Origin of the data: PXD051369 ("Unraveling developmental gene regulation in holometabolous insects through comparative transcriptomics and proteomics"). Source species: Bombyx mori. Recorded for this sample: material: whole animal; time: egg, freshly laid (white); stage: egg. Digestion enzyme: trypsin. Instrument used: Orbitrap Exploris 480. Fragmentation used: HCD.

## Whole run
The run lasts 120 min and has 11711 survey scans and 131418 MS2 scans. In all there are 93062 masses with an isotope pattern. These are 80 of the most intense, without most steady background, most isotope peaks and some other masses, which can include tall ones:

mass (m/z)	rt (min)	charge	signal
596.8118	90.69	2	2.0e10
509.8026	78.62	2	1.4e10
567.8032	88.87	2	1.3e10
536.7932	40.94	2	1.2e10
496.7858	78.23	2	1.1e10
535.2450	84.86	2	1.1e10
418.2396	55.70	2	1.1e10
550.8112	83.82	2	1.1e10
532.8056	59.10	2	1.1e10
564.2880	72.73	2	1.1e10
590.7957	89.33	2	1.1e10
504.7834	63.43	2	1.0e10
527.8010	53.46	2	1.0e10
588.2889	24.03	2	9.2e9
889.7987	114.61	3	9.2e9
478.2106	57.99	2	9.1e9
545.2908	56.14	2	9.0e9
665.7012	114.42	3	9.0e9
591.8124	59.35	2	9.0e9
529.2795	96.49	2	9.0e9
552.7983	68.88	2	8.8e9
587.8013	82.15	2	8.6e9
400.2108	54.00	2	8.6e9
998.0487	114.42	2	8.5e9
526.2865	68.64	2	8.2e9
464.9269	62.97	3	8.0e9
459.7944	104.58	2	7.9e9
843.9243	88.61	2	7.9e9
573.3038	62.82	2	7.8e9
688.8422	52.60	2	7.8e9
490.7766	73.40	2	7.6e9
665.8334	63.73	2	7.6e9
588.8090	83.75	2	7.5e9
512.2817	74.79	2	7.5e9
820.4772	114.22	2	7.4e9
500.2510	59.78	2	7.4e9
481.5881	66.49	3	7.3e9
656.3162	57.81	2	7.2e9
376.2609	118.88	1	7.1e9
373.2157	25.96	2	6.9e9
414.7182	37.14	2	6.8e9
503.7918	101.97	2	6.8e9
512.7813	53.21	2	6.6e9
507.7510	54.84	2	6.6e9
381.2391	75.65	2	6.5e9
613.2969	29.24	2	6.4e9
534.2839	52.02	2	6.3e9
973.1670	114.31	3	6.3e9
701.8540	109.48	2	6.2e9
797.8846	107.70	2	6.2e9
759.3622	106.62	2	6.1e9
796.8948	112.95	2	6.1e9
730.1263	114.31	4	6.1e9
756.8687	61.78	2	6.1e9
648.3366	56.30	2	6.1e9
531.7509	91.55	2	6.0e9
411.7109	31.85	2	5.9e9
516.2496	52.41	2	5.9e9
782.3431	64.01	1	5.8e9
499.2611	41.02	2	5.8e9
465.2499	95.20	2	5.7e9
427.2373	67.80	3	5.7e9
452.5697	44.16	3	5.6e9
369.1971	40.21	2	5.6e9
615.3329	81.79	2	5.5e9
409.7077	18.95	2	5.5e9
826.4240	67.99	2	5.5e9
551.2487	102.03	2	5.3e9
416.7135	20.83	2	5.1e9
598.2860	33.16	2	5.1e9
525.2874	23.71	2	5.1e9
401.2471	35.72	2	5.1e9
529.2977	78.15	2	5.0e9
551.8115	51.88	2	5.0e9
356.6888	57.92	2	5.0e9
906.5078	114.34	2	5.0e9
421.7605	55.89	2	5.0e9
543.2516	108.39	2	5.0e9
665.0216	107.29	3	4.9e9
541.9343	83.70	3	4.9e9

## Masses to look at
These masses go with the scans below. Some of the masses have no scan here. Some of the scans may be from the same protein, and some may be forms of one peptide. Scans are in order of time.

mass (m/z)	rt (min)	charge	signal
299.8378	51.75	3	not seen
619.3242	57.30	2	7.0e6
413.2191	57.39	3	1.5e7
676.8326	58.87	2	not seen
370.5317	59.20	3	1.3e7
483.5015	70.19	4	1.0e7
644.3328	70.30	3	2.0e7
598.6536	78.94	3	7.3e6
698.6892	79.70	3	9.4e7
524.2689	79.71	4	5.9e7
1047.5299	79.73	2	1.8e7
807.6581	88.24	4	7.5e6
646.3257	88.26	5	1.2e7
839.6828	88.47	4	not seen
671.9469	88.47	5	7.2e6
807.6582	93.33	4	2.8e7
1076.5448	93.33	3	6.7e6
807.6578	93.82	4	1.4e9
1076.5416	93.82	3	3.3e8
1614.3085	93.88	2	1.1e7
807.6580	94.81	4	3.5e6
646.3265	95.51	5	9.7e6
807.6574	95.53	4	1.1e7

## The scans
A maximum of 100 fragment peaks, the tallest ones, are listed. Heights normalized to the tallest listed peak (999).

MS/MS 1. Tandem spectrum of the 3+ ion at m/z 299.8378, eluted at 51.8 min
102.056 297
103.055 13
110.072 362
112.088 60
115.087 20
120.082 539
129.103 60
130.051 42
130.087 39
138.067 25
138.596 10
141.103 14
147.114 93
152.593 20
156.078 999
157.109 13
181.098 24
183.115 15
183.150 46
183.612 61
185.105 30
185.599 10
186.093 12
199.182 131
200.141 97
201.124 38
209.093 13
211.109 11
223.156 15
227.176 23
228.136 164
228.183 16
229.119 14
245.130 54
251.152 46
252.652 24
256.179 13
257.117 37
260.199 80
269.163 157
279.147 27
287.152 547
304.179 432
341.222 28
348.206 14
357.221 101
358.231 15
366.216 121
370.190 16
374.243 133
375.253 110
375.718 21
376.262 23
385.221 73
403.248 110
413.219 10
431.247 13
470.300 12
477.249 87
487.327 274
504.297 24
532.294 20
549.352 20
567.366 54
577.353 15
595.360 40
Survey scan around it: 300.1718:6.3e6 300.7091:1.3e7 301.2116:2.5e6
Assignments:
ion	m/z
imm E	102.056
imm H	110.072
imm R-NH3	112.088
imm F	120.082
y1-H2O	138.067
b2^2	152.593
y1	156.078
y3^2	183.612
internal-VE-CO	201.124
internal-VE-H2O	211.109
internal-RV-CO	228.183
internal-VE	229.119
y2-H2O	251.152
internal-RV	256.179
y2	269.163
b2-NH3	287.152
b2	304.179
y3-H2O	348.206
y3	366.216
a3	375.253
y6^2	375.718
internal-RVE	385.221
b3	403.248
y4-H2O	477.249
a4	504.297
b4	532.294
Peptide matches: {"FRVEPLH": "near certain"}

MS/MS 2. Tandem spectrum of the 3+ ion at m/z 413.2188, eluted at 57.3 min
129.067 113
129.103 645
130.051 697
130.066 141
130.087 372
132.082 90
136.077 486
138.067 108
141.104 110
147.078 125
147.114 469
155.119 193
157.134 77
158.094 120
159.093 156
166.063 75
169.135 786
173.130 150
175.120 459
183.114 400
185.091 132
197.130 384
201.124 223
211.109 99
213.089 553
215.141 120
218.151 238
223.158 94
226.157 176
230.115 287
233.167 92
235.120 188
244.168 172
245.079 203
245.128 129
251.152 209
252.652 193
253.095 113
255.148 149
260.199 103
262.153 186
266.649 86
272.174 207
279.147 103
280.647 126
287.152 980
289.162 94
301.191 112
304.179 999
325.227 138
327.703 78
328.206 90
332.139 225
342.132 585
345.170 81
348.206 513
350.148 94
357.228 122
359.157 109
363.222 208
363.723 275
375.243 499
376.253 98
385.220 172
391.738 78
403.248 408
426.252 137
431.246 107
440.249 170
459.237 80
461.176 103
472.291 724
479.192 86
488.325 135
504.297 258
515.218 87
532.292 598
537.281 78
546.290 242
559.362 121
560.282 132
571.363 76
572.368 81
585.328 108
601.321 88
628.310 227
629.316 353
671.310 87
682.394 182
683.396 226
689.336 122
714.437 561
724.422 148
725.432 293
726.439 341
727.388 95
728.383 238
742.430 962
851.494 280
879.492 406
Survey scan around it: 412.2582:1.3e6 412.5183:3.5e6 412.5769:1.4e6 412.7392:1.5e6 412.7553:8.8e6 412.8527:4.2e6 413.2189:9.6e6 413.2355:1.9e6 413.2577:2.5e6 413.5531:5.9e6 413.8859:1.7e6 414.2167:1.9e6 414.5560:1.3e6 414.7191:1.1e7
Against scan 1, this peptide measures about 340.14 Da heavier. Shared peaks include that scan's b2, b3 and b4.
Assignments:
ion	m/z
y1-H2O	129.067
y1-NH3	130.051
y1	147.078
y2-NH3	245.079
b4^2	266.649
b2-NH3	287.152
b2	304.179
y3-NH3	342.132
y6-NH3^2	345.170
internal-PLH	348.206
internal-HPD	350.148
y3	359.157
internal-RVE	385.220
b3	403.248
b7-H2O^2	431.246
b7^2	440.249
y4-NH3	479.192
a4	504.297
b4	532.292
b9-H2O^2	537.281
b9^2	546.290
y6-NH3	689.336
a6	714.437
b6-H2O	724.422
b6	742.430
a7	851.494
b7	879.492
Peptide matches: {"FRVEPLHPDQ": "near certain"}

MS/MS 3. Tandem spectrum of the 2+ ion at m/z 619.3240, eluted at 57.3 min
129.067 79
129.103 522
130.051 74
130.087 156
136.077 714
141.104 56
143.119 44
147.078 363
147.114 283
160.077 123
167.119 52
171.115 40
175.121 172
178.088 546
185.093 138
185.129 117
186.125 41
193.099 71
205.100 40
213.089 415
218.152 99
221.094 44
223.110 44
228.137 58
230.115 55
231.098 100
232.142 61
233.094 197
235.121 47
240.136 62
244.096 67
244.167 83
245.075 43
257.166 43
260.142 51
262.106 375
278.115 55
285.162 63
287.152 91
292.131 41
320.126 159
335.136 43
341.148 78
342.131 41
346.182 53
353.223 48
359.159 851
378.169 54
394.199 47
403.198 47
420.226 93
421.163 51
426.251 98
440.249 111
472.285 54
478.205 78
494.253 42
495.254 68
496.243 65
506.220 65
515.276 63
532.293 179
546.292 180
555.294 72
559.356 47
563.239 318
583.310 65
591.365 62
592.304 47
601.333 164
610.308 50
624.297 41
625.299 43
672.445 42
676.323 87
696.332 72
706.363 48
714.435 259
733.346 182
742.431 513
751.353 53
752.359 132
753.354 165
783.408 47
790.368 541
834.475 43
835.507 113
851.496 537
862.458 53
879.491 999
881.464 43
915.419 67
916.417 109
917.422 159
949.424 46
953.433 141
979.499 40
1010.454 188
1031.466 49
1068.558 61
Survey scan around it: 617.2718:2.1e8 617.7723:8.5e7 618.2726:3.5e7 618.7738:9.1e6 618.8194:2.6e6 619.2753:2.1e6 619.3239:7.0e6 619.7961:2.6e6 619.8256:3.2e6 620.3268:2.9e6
Same neutral mass as scan 2, in a different charge state and at about the same time. Shared peaks include scan 2's b4, b6, b7, b7^2, b9^2, y1 and y3.
Assignments:
ion	m/z
y1-H2O	129.067
y1-NH3	130.051
y1	147.078
y2-H2O	244.096
y2	262.106
b2-NH3	287.152
y3-H2O	341.148
y3-NH3	342.131
y3	359.159
b7^2	440.249
y4-H2O	478.205
b4	532.293
b9^2	546.292
y6	706.363
a6	714.435
b6	742.431
a7	851.496
b7-NH3	862.458
b7	879.491
Peptide matches: {"FRVEPLHPDQ": "near certain"}

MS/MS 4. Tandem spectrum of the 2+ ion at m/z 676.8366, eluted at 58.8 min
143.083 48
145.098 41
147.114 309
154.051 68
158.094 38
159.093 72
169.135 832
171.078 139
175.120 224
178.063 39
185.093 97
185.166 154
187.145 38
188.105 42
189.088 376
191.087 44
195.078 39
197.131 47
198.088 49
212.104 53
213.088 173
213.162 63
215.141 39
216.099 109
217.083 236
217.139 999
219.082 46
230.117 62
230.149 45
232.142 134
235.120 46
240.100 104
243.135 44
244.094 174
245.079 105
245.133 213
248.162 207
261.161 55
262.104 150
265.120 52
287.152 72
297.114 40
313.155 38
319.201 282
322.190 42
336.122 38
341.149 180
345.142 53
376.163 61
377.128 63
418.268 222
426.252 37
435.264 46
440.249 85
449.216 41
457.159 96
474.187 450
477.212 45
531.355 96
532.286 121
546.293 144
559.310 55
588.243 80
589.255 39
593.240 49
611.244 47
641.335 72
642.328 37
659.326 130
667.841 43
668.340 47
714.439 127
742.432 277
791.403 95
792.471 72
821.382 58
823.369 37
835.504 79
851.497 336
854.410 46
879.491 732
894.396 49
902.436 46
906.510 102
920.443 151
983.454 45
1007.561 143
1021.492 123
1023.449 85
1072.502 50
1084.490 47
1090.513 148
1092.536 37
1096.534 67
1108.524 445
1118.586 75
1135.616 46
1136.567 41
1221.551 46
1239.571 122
Compared with scan 2, the neutral mass is about 115.02 Da heavier. The peaks in common include scan 2's b4, b6, b7, b7^2 and b9^2. Shifted by that mass: that scan's y1 to 262.104 (y2 here), y3 to 474.187 (y4 here).
Assignments:
ion	m/z
y2-H2O	244.094
y2-NH3	245.079
y2	262.104
b2-NH3	287.152
y5-H2O^2	297.114
internal-PDQ	341.149
y3	377.128
b7^2	440.249
y4-NH3	457.159
y4	474.187
b4	532.286
b9^2	546.293
y5-H2O	593.240
y5	611.244
precursor-H2O^2	667.841
precursor-H2O^2 isotope	668.340
a6	714.439
b6	742.432
y7	821.382
a7	851.497
b7	879.491
Peptide matches: {"FRVEPLHPDQD": "near certain"}

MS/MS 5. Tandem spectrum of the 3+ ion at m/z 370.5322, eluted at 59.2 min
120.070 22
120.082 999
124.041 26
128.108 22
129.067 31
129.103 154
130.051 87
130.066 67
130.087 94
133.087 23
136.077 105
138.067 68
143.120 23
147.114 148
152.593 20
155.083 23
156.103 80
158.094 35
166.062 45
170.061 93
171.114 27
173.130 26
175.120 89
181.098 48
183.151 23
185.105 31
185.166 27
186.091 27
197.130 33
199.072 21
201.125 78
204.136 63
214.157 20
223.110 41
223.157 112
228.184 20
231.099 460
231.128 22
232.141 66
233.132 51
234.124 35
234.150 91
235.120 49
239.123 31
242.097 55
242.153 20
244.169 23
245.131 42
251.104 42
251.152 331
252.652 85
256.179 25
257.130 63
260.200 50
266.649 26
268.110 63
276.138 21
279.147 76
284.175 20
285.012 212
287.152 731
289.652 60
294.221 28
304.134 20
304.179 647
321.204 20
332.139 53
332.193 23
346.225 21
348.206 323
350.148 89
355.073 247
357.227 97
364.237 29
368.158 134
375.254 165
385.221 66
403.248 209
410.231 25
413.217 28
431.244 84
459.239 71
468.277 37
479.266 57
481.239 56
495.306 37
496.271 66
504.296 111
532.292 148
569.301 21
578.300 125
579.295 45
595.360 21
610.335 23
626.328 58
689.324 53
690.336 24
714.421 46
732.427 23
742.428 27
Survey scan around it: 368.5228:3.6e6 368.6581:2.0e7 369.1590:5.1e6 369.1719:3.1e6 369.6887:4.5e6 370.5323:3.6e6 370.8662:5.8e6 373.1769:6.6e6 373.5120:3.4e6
Compared with scan 3, the neutral mass is about 128.06 Da lighter. Recurring here: scan 3's b4 and b6. Moved by the same mass: scan 3's y3 to 231.099 (y2 here), y6 to 578.300 (y5 here).
Assignments:
ion	m/z
imm F	120.082
b2^2	152.593
internal-LH-CO	223.157
internal-RV-CO	228.184
y2	231.099
internal-HP	235.120
internal-LH	251.152
internal-RV	256.179
b4^2	266.649
b2-NH3	287.152
y5^2	289.652
b2	304.179
internal-PLH	348.206
y3-H2O	350.148
y3	368.158
a3	375.254
internal-RVE	385.221
b3	403.248
b7-H2O^2	431.244
y4	481.239
a4	504.296
b4	532.292
y5	578.300
y6-H2O	689.324
b6	742.428
Peptide matches: {"FRVEPLHPD": "near certain"}

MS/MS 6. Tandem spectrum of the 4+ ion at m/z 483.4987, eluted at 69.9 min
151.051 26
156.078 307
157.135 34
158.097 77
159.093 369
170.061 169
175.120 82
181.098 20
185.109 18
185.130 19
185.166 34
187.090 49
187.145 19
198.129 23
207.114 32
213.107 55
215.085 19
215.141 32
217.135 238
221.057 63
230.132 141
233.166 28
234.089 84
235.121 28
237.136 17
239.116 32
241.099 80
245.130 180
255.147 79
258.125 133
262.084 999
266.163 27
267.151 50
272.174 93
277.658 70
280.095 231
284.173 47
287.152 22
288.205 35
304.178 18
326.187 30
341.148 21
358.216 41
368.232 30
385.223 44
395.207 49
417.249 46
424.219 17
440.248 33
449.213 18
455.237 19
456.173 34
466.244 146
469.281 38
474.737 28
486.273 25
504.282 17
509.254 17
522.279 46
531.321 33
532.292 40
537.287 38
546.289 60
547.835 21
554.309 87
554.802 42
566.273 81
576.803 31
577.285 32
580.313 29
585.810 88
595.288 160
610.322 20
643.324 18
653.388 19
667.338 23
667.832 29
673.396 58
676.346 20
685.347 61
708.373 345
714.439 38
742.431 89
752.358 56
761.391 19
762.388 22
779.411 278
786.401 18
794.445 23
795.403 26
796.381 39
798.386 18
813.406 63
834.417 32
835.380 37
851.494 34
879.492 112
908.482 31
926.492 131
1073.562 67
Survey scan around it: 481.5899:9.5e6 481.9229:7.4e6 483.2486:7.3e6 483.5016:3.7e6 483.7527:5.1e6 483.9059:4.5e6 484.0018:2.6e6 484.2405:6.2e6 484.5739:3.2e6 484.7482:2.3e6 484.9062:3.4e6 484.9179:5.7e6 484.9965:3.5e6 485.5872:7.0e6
Relative to scan 4, this peptide measures about 578.31 Da heavier. Recurring here: that scan's b4, b6, b7, b7^2 and b9^2.
Assignments:
ion	m/z
y1	156.078
y2-H2O	237.136
y2	255.147
b2-NH3	287.152
b2	304.178
b8^3	326.187
y3	368.232
b7^2	440.248
y4	469.281
b4	532.292
b9-H2O^2	537.287
b9^2	546.289
y5-NH3	580.313
y10^2	595.288
b10^2	610.322
b11^2	667.832
a6	714.439
b6	742.431
a7	851.494
b7	879.492
b9-H2O	1073.562
Peptide matches: {"FRVEPLHPDQDQTLVH": "very likely"}

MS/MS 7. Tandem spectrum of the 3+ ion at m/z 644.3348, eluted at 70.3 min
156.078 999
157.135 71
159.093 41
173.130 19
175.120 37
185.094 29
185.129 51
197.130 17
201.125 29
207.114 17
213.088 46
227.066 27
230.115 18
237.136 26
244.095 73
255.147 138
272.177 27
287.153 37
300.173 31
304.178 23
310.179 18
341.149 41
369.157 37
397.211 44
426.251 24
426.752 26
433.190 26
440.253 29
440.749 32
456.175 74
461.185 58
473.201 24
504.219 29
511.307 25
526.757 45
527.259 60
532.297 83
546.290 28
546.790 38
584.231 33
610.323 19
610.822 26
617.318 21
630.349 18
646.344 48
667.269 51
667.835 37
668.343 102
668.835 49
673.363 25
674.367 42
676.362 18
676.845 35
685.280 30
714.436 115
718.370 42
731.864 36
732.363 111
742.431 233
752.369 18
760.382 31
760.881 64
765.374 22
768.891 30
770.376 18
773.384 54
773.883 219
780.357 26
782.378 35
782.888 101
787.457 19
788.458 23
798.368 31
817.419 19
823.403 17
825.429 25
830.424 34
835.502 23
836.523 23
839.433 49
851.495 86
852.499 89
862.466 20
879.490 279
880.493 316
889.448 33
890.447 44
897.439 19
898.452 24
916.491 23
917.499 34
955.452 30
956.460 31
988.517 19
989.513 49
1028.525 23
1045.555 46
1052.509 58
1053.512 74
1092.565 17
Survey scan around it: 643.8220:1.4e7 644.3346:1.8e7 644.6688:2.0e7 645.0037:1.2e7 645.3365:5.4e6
The same neutral mass as scan 6, in a different charge state and at about the same time. Shared peaks include that scan's b6, b7, b7^2, b9^2, b10^2, b11^2, y1 and y2.
Assignments:
ion	m/z
y1	156.078
internal-PD-CO	185.094
internal-PD	213.088
internal-QT	230.115
y2-H2O	237.136
internal-DQ	244.095
y2	255.147
b2-NH3	287.153
b2	304.178
internal-PDQ	341.149
b7^2	440.253
internal-PDQD	456.175
internal-QDQT	473.201
y9^2	526.757
b4	532.297
b9^2	546.290
b10^2	610.323
b10^2 isotope	610.822
b11^2	667.835
internal-PDQDQT	685.280
a6	714.436
b12^2	731.864
b6	742.431
b13-H2O^2	773.384
b13-NH3^2	773.883
b13^2	782.378
y7-NH3	823.403
b14-NH3^2	830.424
a7	851.495
a7 isotope	852.499
b7-NH3	862.466
b7	879.490
y8	955.452
y8 isotope	956.460
y9	1052.509
y9 isotope	1053.512
Peptide matches: {"FRVEPLHPDQDQTLVH": "near certain"}

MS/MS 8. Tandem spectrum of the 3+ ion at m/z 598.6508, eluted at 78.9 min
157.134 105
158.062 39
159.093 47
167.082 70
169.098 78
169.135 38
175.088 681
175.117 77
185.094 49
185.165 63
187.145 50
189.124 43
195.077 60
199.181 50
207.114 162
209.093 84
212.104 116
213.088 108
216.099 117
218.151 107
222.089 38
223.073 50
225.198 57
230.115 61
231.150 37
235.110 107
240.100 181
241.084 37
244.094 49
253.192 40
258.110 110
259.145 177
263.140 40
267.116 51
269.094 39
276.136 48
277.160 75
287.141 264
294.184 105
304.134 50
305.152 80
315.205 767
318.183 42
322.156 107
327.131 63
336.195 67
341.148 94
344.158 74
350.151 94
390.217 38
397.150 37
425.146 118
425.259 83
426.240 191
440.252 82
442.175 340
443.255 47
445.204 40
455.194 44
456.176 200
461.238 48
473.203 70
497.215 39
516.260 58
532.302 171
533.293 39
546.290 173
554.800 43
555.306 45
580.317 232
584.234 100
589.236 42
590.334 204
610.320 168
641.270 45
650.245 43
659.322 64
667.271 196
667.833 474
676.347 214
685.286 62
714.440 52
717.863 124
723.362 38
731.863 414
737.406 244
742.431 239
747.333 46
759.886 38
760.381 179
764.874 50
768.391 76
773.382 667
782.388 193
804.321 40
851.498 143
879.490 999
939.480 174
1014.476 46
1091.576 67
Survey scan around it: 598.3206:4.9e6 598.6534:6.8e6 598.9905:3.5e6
Against scan 6, the neutral mass is about 137.04 Da lighter. The peaks in common include scan 6's b6, b7, b7^2, b9^2, b10^2 and b11^2.
Assignments:
ion	m/z
internal-PDQ	341.148
internal-HPD	350.151
b7^2	440.252
y4-NH3	443.255
internal-PDQD	456.176
internal-QDQT	473.203
b9^2	546.290
internal-PDQDQ	584.234
b10^2	610.320
b11-NH3^2	659.322
b11^2	667.833
internal-PDQDQT	685.286
a6	714.440
b12^2	731.863
b6	742.431
b13-H2O^2	773.382
b13^2	782.388
a7	851.498
b7	879.490
b9	1091.576
Peptide matches: {"FRVEPLHPDQDQTLV": "near certain"}

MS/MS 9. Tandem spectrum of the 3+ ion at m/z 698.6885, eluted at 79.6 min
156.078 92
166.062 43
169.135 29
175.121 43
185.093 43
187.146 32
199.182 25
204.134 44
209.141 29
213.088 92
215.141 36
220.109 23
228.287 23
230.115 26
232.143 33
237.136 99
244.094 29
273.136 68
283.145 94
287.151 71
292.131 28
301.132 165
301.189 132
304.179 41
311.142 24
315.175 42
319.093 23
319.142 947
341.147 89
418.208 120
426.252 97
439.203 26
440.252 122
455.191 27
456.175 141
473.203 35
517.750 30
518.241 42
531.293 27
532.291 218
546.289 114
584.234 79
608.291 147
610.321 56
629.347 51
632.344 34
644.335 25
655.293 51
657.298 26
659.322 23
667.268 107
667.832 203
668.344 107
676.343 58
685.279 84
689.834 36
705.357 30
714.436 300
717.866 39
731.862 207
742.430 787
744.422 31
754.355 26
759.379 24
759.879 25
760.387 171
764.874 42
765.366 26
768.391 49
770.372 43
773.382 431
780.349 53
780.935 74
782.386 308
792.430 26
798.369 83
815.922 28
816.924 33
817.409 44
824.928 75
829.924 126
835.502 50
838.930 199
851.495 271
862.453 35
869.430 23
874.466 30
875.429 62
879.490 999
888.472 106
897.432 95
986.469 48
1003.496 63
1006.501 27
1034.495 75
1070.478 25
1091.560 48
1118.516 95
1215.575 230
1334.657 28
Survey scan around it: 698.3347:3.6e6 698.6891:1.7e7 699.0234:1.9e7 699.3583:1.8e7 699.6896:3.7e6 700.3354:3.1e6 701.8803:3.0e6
Compared with scan 7, the neutral mass is about 163.06 Da heavier. Recurring here: that scan's b6, b7, b7^2, b9^2, b10^2, b11^2, b12^2 and b13^2. Shifted by that mass, divided by the ion's charge: scan 7's y1 to 319.142 (y2 here), y2 to 418.208 (y3 here), y8 to 1118.516 (y9 here), y9 to 1215.575 (y10 here), y9^2 to 608.291 (y10^2 here).
Assignments:
ion	m/z
internal-PD-CO	185.093
internal-TL-CO	187.146
internal-VH-CO	209.141
internal-PD	213.088
internal-TL	215.141
internal-QT	230.115
internal-VH	237.136
internal-DQ	244.094
b2-NH3	287.151
y2-H2O	301.132
b2	304.179
b5^2	315.175
y2	319.142
internal-PDQ	341.147
y3	418.208
b7^2	440.252
internal-PDQD	456.175
internal-QDQT	473.203
y4	531.293
b4	532.291
b9^2	546.289
internal-PDQDQ	584.234
y10^2	608.291
b10^2	610.321
b5	629.347
y5	632.344
b11-NH3^2	659.322
b11^2	667.832
internal-PDQDQT	685.279
a6	714.436
b12^2	731.862
b6	742.430
b13-H2O^2	773.382
b13^2	782.386
b14-H2O^2	829.924
b14^2	838.930
a7	851.495
b7-NH3	862.453
y7	875.429
b7	879.490
b15^2	888.472
y8-NH3	986.469
y8	1003.496
b9	1091.560
y9	1118.516
y10	1215.575
b11	1334.657
Peptide matches: {"FRVEPLHPDQDQTLVHY": "near certain"}

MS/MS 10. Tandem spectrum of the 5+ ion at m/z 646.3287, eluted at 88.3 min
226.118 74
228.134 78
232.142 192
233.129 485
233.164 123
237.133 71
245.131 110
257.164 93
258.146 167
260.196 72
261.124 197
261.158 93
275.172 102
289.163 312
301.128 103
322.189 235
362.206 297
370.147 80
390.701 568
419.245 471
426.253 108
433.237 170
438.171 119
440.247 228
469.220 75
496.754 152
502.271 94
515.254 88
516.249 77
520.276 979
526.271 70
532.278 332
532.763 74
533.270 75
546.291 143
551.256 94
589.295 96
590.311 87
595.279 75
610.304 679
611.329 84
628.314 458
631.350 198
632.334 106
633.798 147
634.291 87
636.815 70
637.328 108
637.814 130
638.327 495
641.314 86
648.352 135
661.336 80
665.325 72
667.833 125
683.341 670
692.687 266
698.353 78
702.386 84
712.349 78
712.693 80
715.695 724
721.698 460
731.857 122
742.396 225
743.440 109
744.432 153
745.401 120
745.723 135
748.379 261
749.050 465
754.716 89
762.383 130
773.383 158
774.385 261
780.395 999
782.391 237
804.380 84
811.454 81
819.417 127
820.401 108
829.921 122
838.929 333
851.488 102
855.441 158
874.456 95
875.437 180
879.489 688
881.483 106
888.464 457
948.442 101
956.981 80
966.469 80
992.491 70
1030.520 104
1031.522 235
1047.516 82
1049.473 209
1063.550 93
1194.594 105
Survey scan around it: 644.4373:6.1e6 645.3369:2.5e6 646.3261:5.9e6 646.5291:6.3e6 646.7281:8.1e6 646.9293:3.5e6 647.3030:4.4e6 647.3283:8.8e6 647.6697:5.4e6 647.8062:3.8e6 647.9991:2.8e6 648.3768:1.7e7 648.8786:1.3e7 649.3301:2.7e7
Relative to scan 9, the neutral mass is about 1133.56 Da heavier. Recurring here: scan 9's b7, b7^2, b9^2, b11^2, b12^2, b13^2, b14^2 and b15^2.
Assignments:
ion	m/z
internal-PY-CO	233.129
y2-H2O	257.164
y2-NH3	258.146
internal-PY	261.124
y2	275.172
y3	362.206
y7^2	390.701
y4	433.237
b7^2	440.247
y5-H2O	502.271
b4-NH3	515.254
y5	520.276
b4	532.278
y9^2	533.270
b9^2	546.291
y15^3	589.295
b10^2	610.304
b5-H2O	611.329
internal-PYSASQ	634.291
b16^3	638.327
y6-H2O	665.325
b11^2	667.833
y6	683.341
b17^3	692.687
b18^3	721.698
b12^2	731.857
b19^3	754.716
y7-H2O	762.383
b13-H2O^2	773.383
y7	780.395
b13^2	782.391
b14-H2O^2	829.921
b14^2	838.929
a7	851.488
y15-H2O^2	874.456
b7	879.489
b15^2	888.464
y8-H2O	948.442
b16^2	956.981
y8	966.469
y9-H2O	1047.516
Peptide matches: {"FRVEPLHPDQDQTLVHYSVWPYSASQK": "near certain"}

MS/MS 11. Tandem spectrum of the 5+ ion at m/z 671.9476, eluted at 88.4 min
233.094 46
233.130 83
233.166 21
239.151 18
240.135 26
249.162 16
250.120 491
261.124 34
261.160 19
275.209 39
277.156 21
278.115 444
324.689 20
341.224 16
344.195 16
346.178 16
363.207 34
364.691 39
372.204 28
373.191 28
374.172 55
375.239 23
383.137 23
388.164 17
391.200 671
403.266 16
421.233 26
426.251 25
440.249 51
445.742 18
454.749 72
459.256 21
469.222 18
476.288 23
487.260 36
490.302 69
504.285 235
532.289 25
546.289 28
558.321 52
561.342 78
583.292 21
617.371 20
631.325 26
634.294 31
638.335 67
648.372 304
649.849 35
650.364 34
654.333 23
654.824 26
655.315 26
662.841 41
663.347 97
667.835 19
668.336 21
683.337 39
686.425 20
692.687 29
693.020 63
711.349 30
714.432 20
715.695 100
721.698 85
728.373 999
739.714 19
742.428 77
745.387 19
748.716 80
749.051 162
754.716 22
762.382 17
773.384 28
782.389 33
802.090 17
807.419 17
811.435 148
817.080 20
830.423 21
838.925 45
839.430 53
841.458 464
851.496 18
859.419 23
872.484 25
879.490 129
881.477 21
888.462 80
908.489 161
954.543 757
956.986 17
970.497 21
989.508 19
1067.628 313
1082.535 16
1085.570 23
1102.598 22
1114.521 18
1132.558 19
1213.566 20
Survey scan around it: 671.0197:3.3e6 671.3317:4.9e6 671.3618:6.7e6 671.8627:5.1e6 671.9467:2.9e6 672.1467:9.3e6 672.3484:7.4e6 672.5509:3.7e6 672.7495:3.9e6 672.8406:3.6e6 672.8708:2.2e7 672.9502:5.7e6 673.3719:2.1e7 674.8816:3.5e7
Against scan 10, the neutral mass is about 128.09 Da heavier. Shared peaks include scan 10's b13^2, b14^2, b15^2, b16^2, b16^3, b17^3, b18^3 and b19^3. Shifted by that mass: that scan's y2 to 403.266 (y3 here), y3 to 490.302 (y4 here), y4 to 561.342 (y5 here), y5 to 648.372 (y6 here), y6 to 811.435 (y7 here).
Assignments:
ion	m/z
y2	275.209
y6^2	324.689
internal-SQK	344.195
b6-NH3^2	363.207
internal-SVW	373.191
internal-SASQ	374.172
internal-HYS	388.164
y3	403.266
b7^2	440.249
y8-H2O^2	445.742
y8^2	454.749
y4	490.302
b4	532.289
b9^2	546.289
y5	561.342
b16^3	638.335
y6	648.372
b11^2	667.835
precursor-H2O^5	668.336
b17^3	692.687
b17^3 isotope	693.020
a6	714.432
b18^3	721.698
b6	742.428
b19^3	754.716
b13-H2O^2	773.384
b13^2	782.389
y7	811.435
b14-NH3^2	830.423
b14^2	838.925
b14^2 isotope	839.430
a7	851.496
b7	879.490
b15^2	888.462
y8	908.489
b16^2	956.986
Peptide matches: {"FRVEPLHPDQDQTLVHYSVWPYSASQKK": "near certain"}

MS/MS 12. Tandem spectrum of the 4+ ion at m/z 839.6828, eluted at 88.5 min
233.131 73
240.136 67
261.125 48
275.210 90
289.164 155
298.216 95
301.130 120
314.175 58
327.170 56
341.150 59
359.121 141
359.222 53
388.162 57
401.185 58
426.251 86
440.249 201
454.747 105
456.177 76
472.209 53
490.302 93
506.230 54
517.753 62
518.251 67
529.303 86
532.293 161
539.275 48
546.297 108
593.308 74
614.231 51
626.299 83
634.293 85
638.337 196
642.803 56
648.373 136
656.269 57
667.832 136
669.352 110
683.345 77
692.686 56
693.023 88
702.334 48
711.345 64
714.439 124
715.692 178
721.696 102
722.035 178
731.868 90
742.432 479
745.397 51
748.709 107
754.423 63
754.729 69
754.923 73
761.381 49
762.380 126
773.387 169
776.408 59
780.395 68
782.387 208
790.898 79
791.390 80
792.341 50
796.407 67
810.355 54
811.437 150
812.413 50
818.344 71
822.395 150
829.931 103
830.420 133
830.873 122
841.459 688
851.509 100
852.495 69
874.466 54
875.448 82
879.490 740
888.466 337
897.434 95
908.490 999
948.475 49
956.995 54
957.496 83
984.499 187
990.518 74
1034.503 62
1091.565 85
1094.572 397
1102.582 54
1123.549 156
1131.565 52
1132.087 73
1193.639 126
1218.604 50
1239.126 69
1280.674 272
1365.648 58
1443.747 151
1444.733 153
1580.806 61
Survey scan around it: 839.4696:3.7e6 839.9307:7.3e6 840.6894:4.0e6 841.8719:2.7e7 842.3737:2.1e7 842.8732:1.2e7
The same neutral mass as scan 11, at another charge and at about the same time. Shared peaks include scan 11's b18^3, b19^3, y2, y4, y6, y7, y8 and y8^2.
Assignments:
ion	m/z
internal-PY-CO	233.131
internal-PY	261.125
y2	275.210
internal-HY	301.130
internal-PDQ	341.150
internal-DQD	359.121
internal-HYS	388.162
b7^2	440.249
y8^2	454.747
internal-PDQD	456.177
y4	490.302
internal-PYSAS	506.230
b4	532.293
y9-NH3^2	539.275
internal-PYSASQ	634.293
b16^3	638.337
y6	648.373
b11^2	667.832
b17^3	692.686
b17^3 isotope	693.023
a6	714.439
b18^3	721.696
b18^3 isotope	722.035
b12^2	731.868
b6	742.432
b19^3	754.729
b13-H2O^2	773.387
b13^2	782.387
y13^2	790.898
y7	811.437
b14-H2O^2	829.931
b14-NH3^2	830.420
b7	879.490
b15^2	888.466
y8	908.490
b16-NH3^2	948.475
b16^2	956.995
b16^2 isotope	957.496
b9	1091.565
y9	1094.572
b19^2	1131.565
y10	1193.639
y21^2	1239.126
y11	1280.674
y12	1443.747
y13	1580.806
Peptide matches: {"FRVEPLHPDQDQTLVHYSVWPYSASQKK": "near certain"}

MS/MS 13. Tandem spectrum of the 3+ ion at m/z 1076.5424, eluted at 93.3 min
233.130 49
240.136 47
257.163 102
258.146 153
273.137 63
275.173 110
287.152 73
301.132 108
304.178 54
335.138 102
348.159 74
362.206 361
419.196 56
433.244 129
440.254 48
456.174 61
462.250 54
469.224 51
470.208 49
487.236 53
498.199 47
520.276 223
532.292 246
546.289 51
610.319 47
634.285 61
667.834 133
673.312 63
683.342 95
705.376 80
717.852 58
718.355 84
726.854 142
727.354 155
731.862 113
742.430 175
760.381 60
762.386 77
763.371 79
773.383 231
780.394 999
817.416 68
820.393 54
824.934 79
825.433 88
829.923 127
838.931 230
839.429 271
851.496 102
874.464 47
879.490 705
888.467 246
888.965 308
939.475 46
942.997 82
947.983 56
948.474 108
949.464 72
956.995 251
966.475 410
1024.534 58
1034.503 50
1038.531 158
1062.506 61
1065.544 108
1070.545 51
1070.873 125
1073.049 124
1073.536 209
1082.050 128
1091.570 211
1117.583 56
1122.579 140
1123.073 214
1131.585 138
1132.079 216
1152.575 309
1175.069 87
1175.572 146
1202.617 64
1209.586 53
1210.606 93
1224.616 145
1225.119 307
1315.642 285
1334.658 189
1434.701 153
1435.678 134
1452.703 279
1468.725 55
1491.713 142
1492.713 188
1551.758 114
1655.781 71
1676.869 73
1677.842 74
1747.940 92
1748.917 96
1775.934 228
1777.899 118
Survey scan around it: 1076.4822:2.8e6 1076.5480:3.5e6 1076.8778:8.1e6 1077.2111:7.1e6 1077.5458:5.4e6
Same neutral mass as scan 10, at another charge, but 5 min later. Shared peaks include that scan's b16^2, y2, y3, y4, y5, y6, y7 and y8.
Assignments:
ion	m/z
y2-H2O	257.163
y2-NH3	258.146
internal-HY-CO	273.137
y2	275.173
b2-NH3	287.152
internal-HY	301.132
b2	304.178
internal-PYS	348.159
y3	362.206
internal-PYSA	419.196
y4	433.244
internal-PDQD	456.174
internal-VHYS	487.236
y5	520.276
b4	532.292
b9^2	546.289
b10^2	610.319
internal-PYSASQ	634.285
b11^2	667.834
y6	683.342
y12-H2O^2	717.852
y12-H2O^2 isotope	718.355
y12^2	726.854
y12^2 isotope	727.354
b12^2	731.862
b6	742.430
y7-H2O	762.386
y7-NH3	763.371
b13-H2O^2	773.383
y7	780.394
b14-H2O^2	829.923
b14^2	838.931
b14^2 isotope	839.429
a7	851.496
b7	879.490
b15^2	888.467
b15^2 isotope	888.965
b16-H2O^2	947.983
b16^2	956.995
y8	966.475
b17^2	1038.531
y9	1065.544
precursor-H2O^3	1070.545
precursor-NH3^3	1070.873
b18-NH3^2	1073.536
b18^2	1082.050
b9	1091.570
b19-H2O^2	1122.579
b19-NH3^2	1123.073
b19^2	1131.585
b19^2 isotope	1132.079
y10	1152.575
y20^2	1175.069
y20^2 isotope	1175.572
b20^2	1224.616
b20^2 isotope	1225.119
y11	1315.642
b11	1334.658
y12-H2O	1434.701
y12-NH3	1435.678
y12	1452.703
b25-NH3^2	1468.725
y13	1551.758
b15	1775.934
Peptide matches: {"FRVEPLHPDQDQTLVHYSVWPYSASQK": "near certain"}

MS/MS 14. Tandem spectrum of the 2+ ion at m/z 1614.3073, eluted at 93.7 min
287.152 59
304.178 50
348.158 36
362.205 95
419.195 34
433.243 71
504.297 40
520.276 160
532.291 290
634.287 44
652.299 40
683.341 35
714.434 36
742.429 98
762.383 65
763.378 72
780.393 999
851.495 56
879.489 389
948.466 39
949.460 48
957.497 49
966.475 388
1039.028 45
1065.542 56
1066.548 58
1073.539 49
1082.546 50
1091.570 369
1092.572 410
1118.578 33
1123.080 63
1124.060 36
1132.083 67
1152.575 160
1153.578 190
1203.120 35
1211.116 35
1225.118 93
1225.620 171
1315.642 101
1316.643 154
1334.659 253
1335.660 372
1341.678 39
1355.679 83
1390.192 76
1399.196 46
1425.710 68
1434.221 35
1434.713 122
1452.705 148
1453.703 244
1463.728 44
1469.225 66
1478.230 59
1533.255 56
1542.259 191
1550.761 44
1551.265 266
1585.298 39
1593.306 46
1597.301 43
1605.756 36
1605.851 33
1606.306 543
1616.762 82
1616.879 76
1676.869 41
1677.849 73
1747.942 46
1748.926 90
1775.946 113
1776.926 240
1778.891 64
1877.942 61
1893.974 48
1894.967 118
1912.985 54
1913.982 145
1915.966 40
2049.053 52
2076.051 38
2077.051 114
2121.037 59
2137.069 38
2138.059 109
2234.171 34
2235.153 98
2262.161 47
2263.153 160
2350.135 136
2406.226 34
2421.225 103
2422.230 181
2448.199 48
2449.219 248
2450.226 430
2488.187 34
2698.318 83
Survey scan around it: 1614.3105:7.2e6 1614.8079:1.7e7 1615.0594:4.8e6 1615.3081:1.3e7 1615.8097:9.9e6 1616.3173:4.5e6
The same neutral mass as scan 13, in a different charge state and at about the same time. The peaks in common include scan 13's y5, y6, y7, y8, y9, y10, y11 and y12.
Assignments:
ion	m/z
b2-NH3	287.152
b2	304.178
internal-PYS	348.158
y3	362.205
internal-PYSA	419.195
y4	433.243
a4	504.297
y5	520.276
b4	532.291
internal-PYSASQ	634.287
y6	683.341
a6	714.434
b6	742.429
y7-H2O	762.383
y7	780.393
a7	851.495
b7	879.489
y8-H2O	948.466
y8	966.475
y9	1065.542
y9 isotope	1066.548
b9	1091.570
b9 isotope	1092.572
y10	1152.575
y10 isotope	1153.578
y11	1315.642
b11-H2O	1316.643
b11	1334.659
b11 isotope	1335.660
y12	1452.705
y12 isotope	1453.703
y16	1893.974
b16-H2O	1894.967
b16	1912.985
b17	2076.051
b19	2262.161
Peptide matches: {"FRVEPLHPDQDQTLVHYSVWPYSASQK": "near certain"}

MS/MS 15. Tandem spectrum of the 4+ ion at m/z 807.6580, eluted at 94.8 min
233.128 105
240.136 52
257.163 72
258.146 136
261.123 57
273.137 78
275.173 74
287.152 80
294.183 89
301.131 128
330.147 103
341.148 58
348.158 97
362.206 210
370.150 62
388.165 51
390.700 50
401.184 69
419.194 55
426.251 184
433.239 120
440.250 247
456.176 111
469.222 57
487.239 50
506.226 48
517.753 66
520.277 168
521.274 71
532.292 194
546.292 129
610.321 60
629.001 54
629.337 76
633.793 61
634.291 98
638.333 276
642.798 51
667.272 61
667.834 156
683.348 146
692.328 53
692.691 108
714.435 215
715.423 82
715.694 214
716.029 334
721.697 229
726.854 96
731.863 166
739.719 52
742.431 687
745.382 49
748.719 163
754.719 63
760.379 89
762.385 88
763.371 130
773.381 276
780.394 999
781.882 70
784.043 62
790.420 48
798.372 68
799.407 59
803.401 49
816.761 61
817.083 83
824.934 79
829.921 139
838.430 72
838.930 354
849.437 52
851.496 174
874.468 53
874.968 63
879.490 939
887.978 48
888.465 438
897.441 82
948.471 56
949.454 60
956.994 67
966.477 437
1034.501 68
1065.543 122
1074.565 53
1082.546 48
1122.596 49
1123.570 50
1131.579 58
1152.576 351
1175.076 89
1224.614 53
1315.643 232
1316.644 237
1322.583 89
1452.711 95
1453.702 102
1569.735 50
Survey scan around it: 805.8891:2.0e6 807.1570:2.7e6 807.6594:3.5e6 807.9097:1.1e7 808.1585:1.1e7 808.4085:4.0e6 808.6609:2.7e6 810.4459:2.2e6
Same neutral mass as scan 13, at another charge. The peaks in common include that scan's y7, y8, y9, y10, y11, y12, y12^2 and y20^2.
Assignments:
ion	m/z
y2-H2O	257.163
y2-NH3	258.146
internal-HY-CO	273.137
y2	275.173
b2-NH3	287.152
internal-HY	301.131
internal-PYS-H2O	330.147
internal-PDQ	341.148
internal-PYS	348.158
y3	362.206
internal-HYS	388.165
y7^2	390.700
internal-PYSA	419.194
y4	433.239
b7^2	440.250
internal-PDQD	456.176
internal-PYSAS	506.226
y5	520.277
b4	532.292
b9^2	546.292
b10^2	610.321
internal-PYSASQ	634.291
b16^3	638.333
b11^2	667.834
b17^3	692.691
a6	714.435
b18^3	721.697
y12^2	726.854
b12^2	731.863
b6	742.431
b19^3	754.719
y7-H2O	762.385
y7-NH3	763.371
b13-H2O^2	773.381
y7	780.394
precursor-NH3^4	803.401
b14-H2O^2	829.921
b14^2	838.930
a7	851.496
b7	879.490
b15^2	888.465
y8-H2O	948.471
y8-NH3	949.454
b16^2	956.994
y8	966.477
y9	1065.543
b19^2	1131.579
y10	1152.576
y20^2	1175.076
b20^2	1224.614
y11	1315.643
b11-H2O	1316.644
y12	1452.711
y12 isotope	1453.702
Peptide matches: {"FRVEPLHPDQDQTLVHYSVWPYSASQK": "near certain"}

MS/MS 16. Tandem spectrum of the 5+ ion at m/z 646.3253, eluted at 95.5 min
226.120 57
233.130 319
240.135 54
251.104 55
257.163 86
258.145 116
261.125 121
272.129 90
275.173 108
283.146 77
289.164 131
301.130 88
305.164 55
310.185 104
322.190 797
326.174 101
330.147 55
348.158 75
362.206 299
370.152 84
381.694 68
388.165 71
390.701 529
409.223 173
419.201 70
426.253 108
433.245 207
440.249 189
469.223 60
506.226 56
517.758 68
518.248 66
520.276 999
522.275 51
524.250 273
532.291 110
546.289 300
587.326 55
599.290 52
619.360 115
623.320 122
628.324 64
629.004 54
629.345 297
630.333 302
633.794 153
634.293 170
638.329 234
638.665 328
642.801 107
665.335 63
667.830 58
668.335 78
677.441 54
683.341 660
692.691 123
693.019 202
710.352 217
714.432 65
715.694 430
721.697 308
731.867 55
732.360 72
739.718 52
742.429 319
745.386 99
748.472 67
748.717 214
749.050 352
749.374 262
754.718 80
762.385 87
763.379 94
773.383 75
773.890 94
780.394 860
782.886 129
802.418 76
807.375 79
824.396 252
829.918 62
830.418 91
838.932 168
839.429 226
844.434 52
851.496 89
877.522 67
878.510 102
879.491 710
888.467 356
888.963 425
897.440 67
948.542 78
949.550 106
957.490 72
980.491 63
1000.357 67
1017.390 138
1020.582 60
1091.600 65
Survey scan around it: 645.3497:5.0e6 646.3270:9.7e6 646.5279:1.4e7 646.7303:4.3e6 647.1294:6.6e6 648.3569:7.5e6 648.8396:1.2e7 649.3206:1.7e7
Same neutral mass as scan 14, in a different charge state, but 2 min later. Recurring here: that scan's b4, b6, b7, y3, y4, y5, y6 and y7.
Assignments:
ion	m/z
internal-PY-CO	233.130
internal-YS	251.104
y2-H2O	257.163
y2-NH3	258.145
internal-PY	261.125
y2	275.173
internal-HY	301.130
internal-VEP	326.174
internal-PYS-H2O	330.147
internal-PYS	348.158
y3	362.206
internal-HYS-H2O	370.152
y7-H2O^2	381.694
internal-HYS	388.165
y7^2	390.701
y4	433.245
b7^2	440.249
internal-PYSAS	506.226
y5	520.276
b4	532.291
b9^2	546.289
b5	629.345
b16^3	638.329
b16^3 isotope	638.665
y6-H2O	665.335
b11^2	667.830
b11^2 isotope	668.335
y6	683.341
b17^3	692.691
a6	714.432
b18^3	721.697
b12^2	731.867
b6	742.429
b19^3	754.718
y7-H2O	762.385
b13-H2O^2	773.383
b13-H2O^2 isotope	773.890
y7	780.394
b14-H2O^2	829.918
b14-NH3^2	830.418
b14^2	838.932
b14^2 isotope	839.429
a7	851.496
b7	879.491
b15^2	888.467
b15^2 isotope	888.963
Peptide matches: {"FRVEPLHPDQDQTLVHYSVWPYSASQK": "near certain"}

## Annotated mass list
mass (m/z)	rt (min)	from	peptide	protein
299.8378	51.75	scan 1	FRVEPLH	VG
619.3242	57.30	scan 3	FRVEPLHPDQ	VG
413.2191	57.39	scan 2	FRVEPLHPDQ	VG
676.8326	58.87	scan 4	FRVEPLHPDQD	VG
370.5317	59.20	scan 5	FRVEPLHPD	VG
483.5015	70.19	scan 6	FRVEPLHPDQDQTLVH	VG
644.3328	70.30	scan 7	FRVEPLHPDQDQTLVH	VG
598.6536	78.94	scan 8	FRVEPLHPDQDQTLV	VG
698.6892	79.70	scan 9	FRVEPLHPDQDQTLVHY	VG
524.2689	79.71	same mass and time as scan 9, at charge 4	FRVEPLHPDQDQTLVHY	VG
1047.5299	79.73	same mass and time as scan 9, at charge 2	FRVEPLHPDQDQTLVHY	VG
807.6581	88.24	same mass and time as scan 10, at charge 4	FRVEPLHPDQDQTLVHYSVWPYSASQK	VG
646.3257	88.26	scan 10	FRVEPLHPDQDQTLVHYSVWPYSASQK	VG
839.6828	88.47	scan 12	FRVEPLHPDQDQTLVHYSVWPYSASQKK	VG
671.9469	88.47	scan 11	FRVEPLHPDQDQTLVHYSVWPYSASQKK	VG
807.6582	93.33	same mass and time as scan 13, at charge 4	FRVEPLHPDQDQTLVHYSVWPYSASQK	VG
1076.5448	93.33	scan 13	FRVEPLHPDQDQTLVHYSVWPYSASQK	VG
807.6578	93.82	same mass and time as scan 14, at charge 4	FRVEPLHPDQDQTLVHYSVWPYSASQK	VG
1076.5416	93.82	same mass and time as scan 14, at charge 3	FRVEPLHPDQDQTLVHYSVWPYSASQK	VG
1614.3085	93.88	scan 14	FRVEPLHPDQDQTLVHYSVWPYSASQK	VG
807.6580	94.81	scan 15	FRVEPLHPDQDQTLVHYSVWPYSASQK	VG
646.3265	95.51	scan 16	FRVEPLHPDQDQTLVHYSVWPYSASQK	VG
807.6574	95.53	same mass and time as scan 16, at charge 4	FRVEPLHPDQDQTLVHYSVWPYSASQK	VG

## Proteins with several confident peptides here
- Scans 1, 2, 3, 4, 5, 6, 7, 8, 9, 10, 11, 12, 13, 14, 15 and 16: 9 peptides of Vitellogenin (VG, Q27309). These scans cover residues 1031-1058 of its 1782 residues.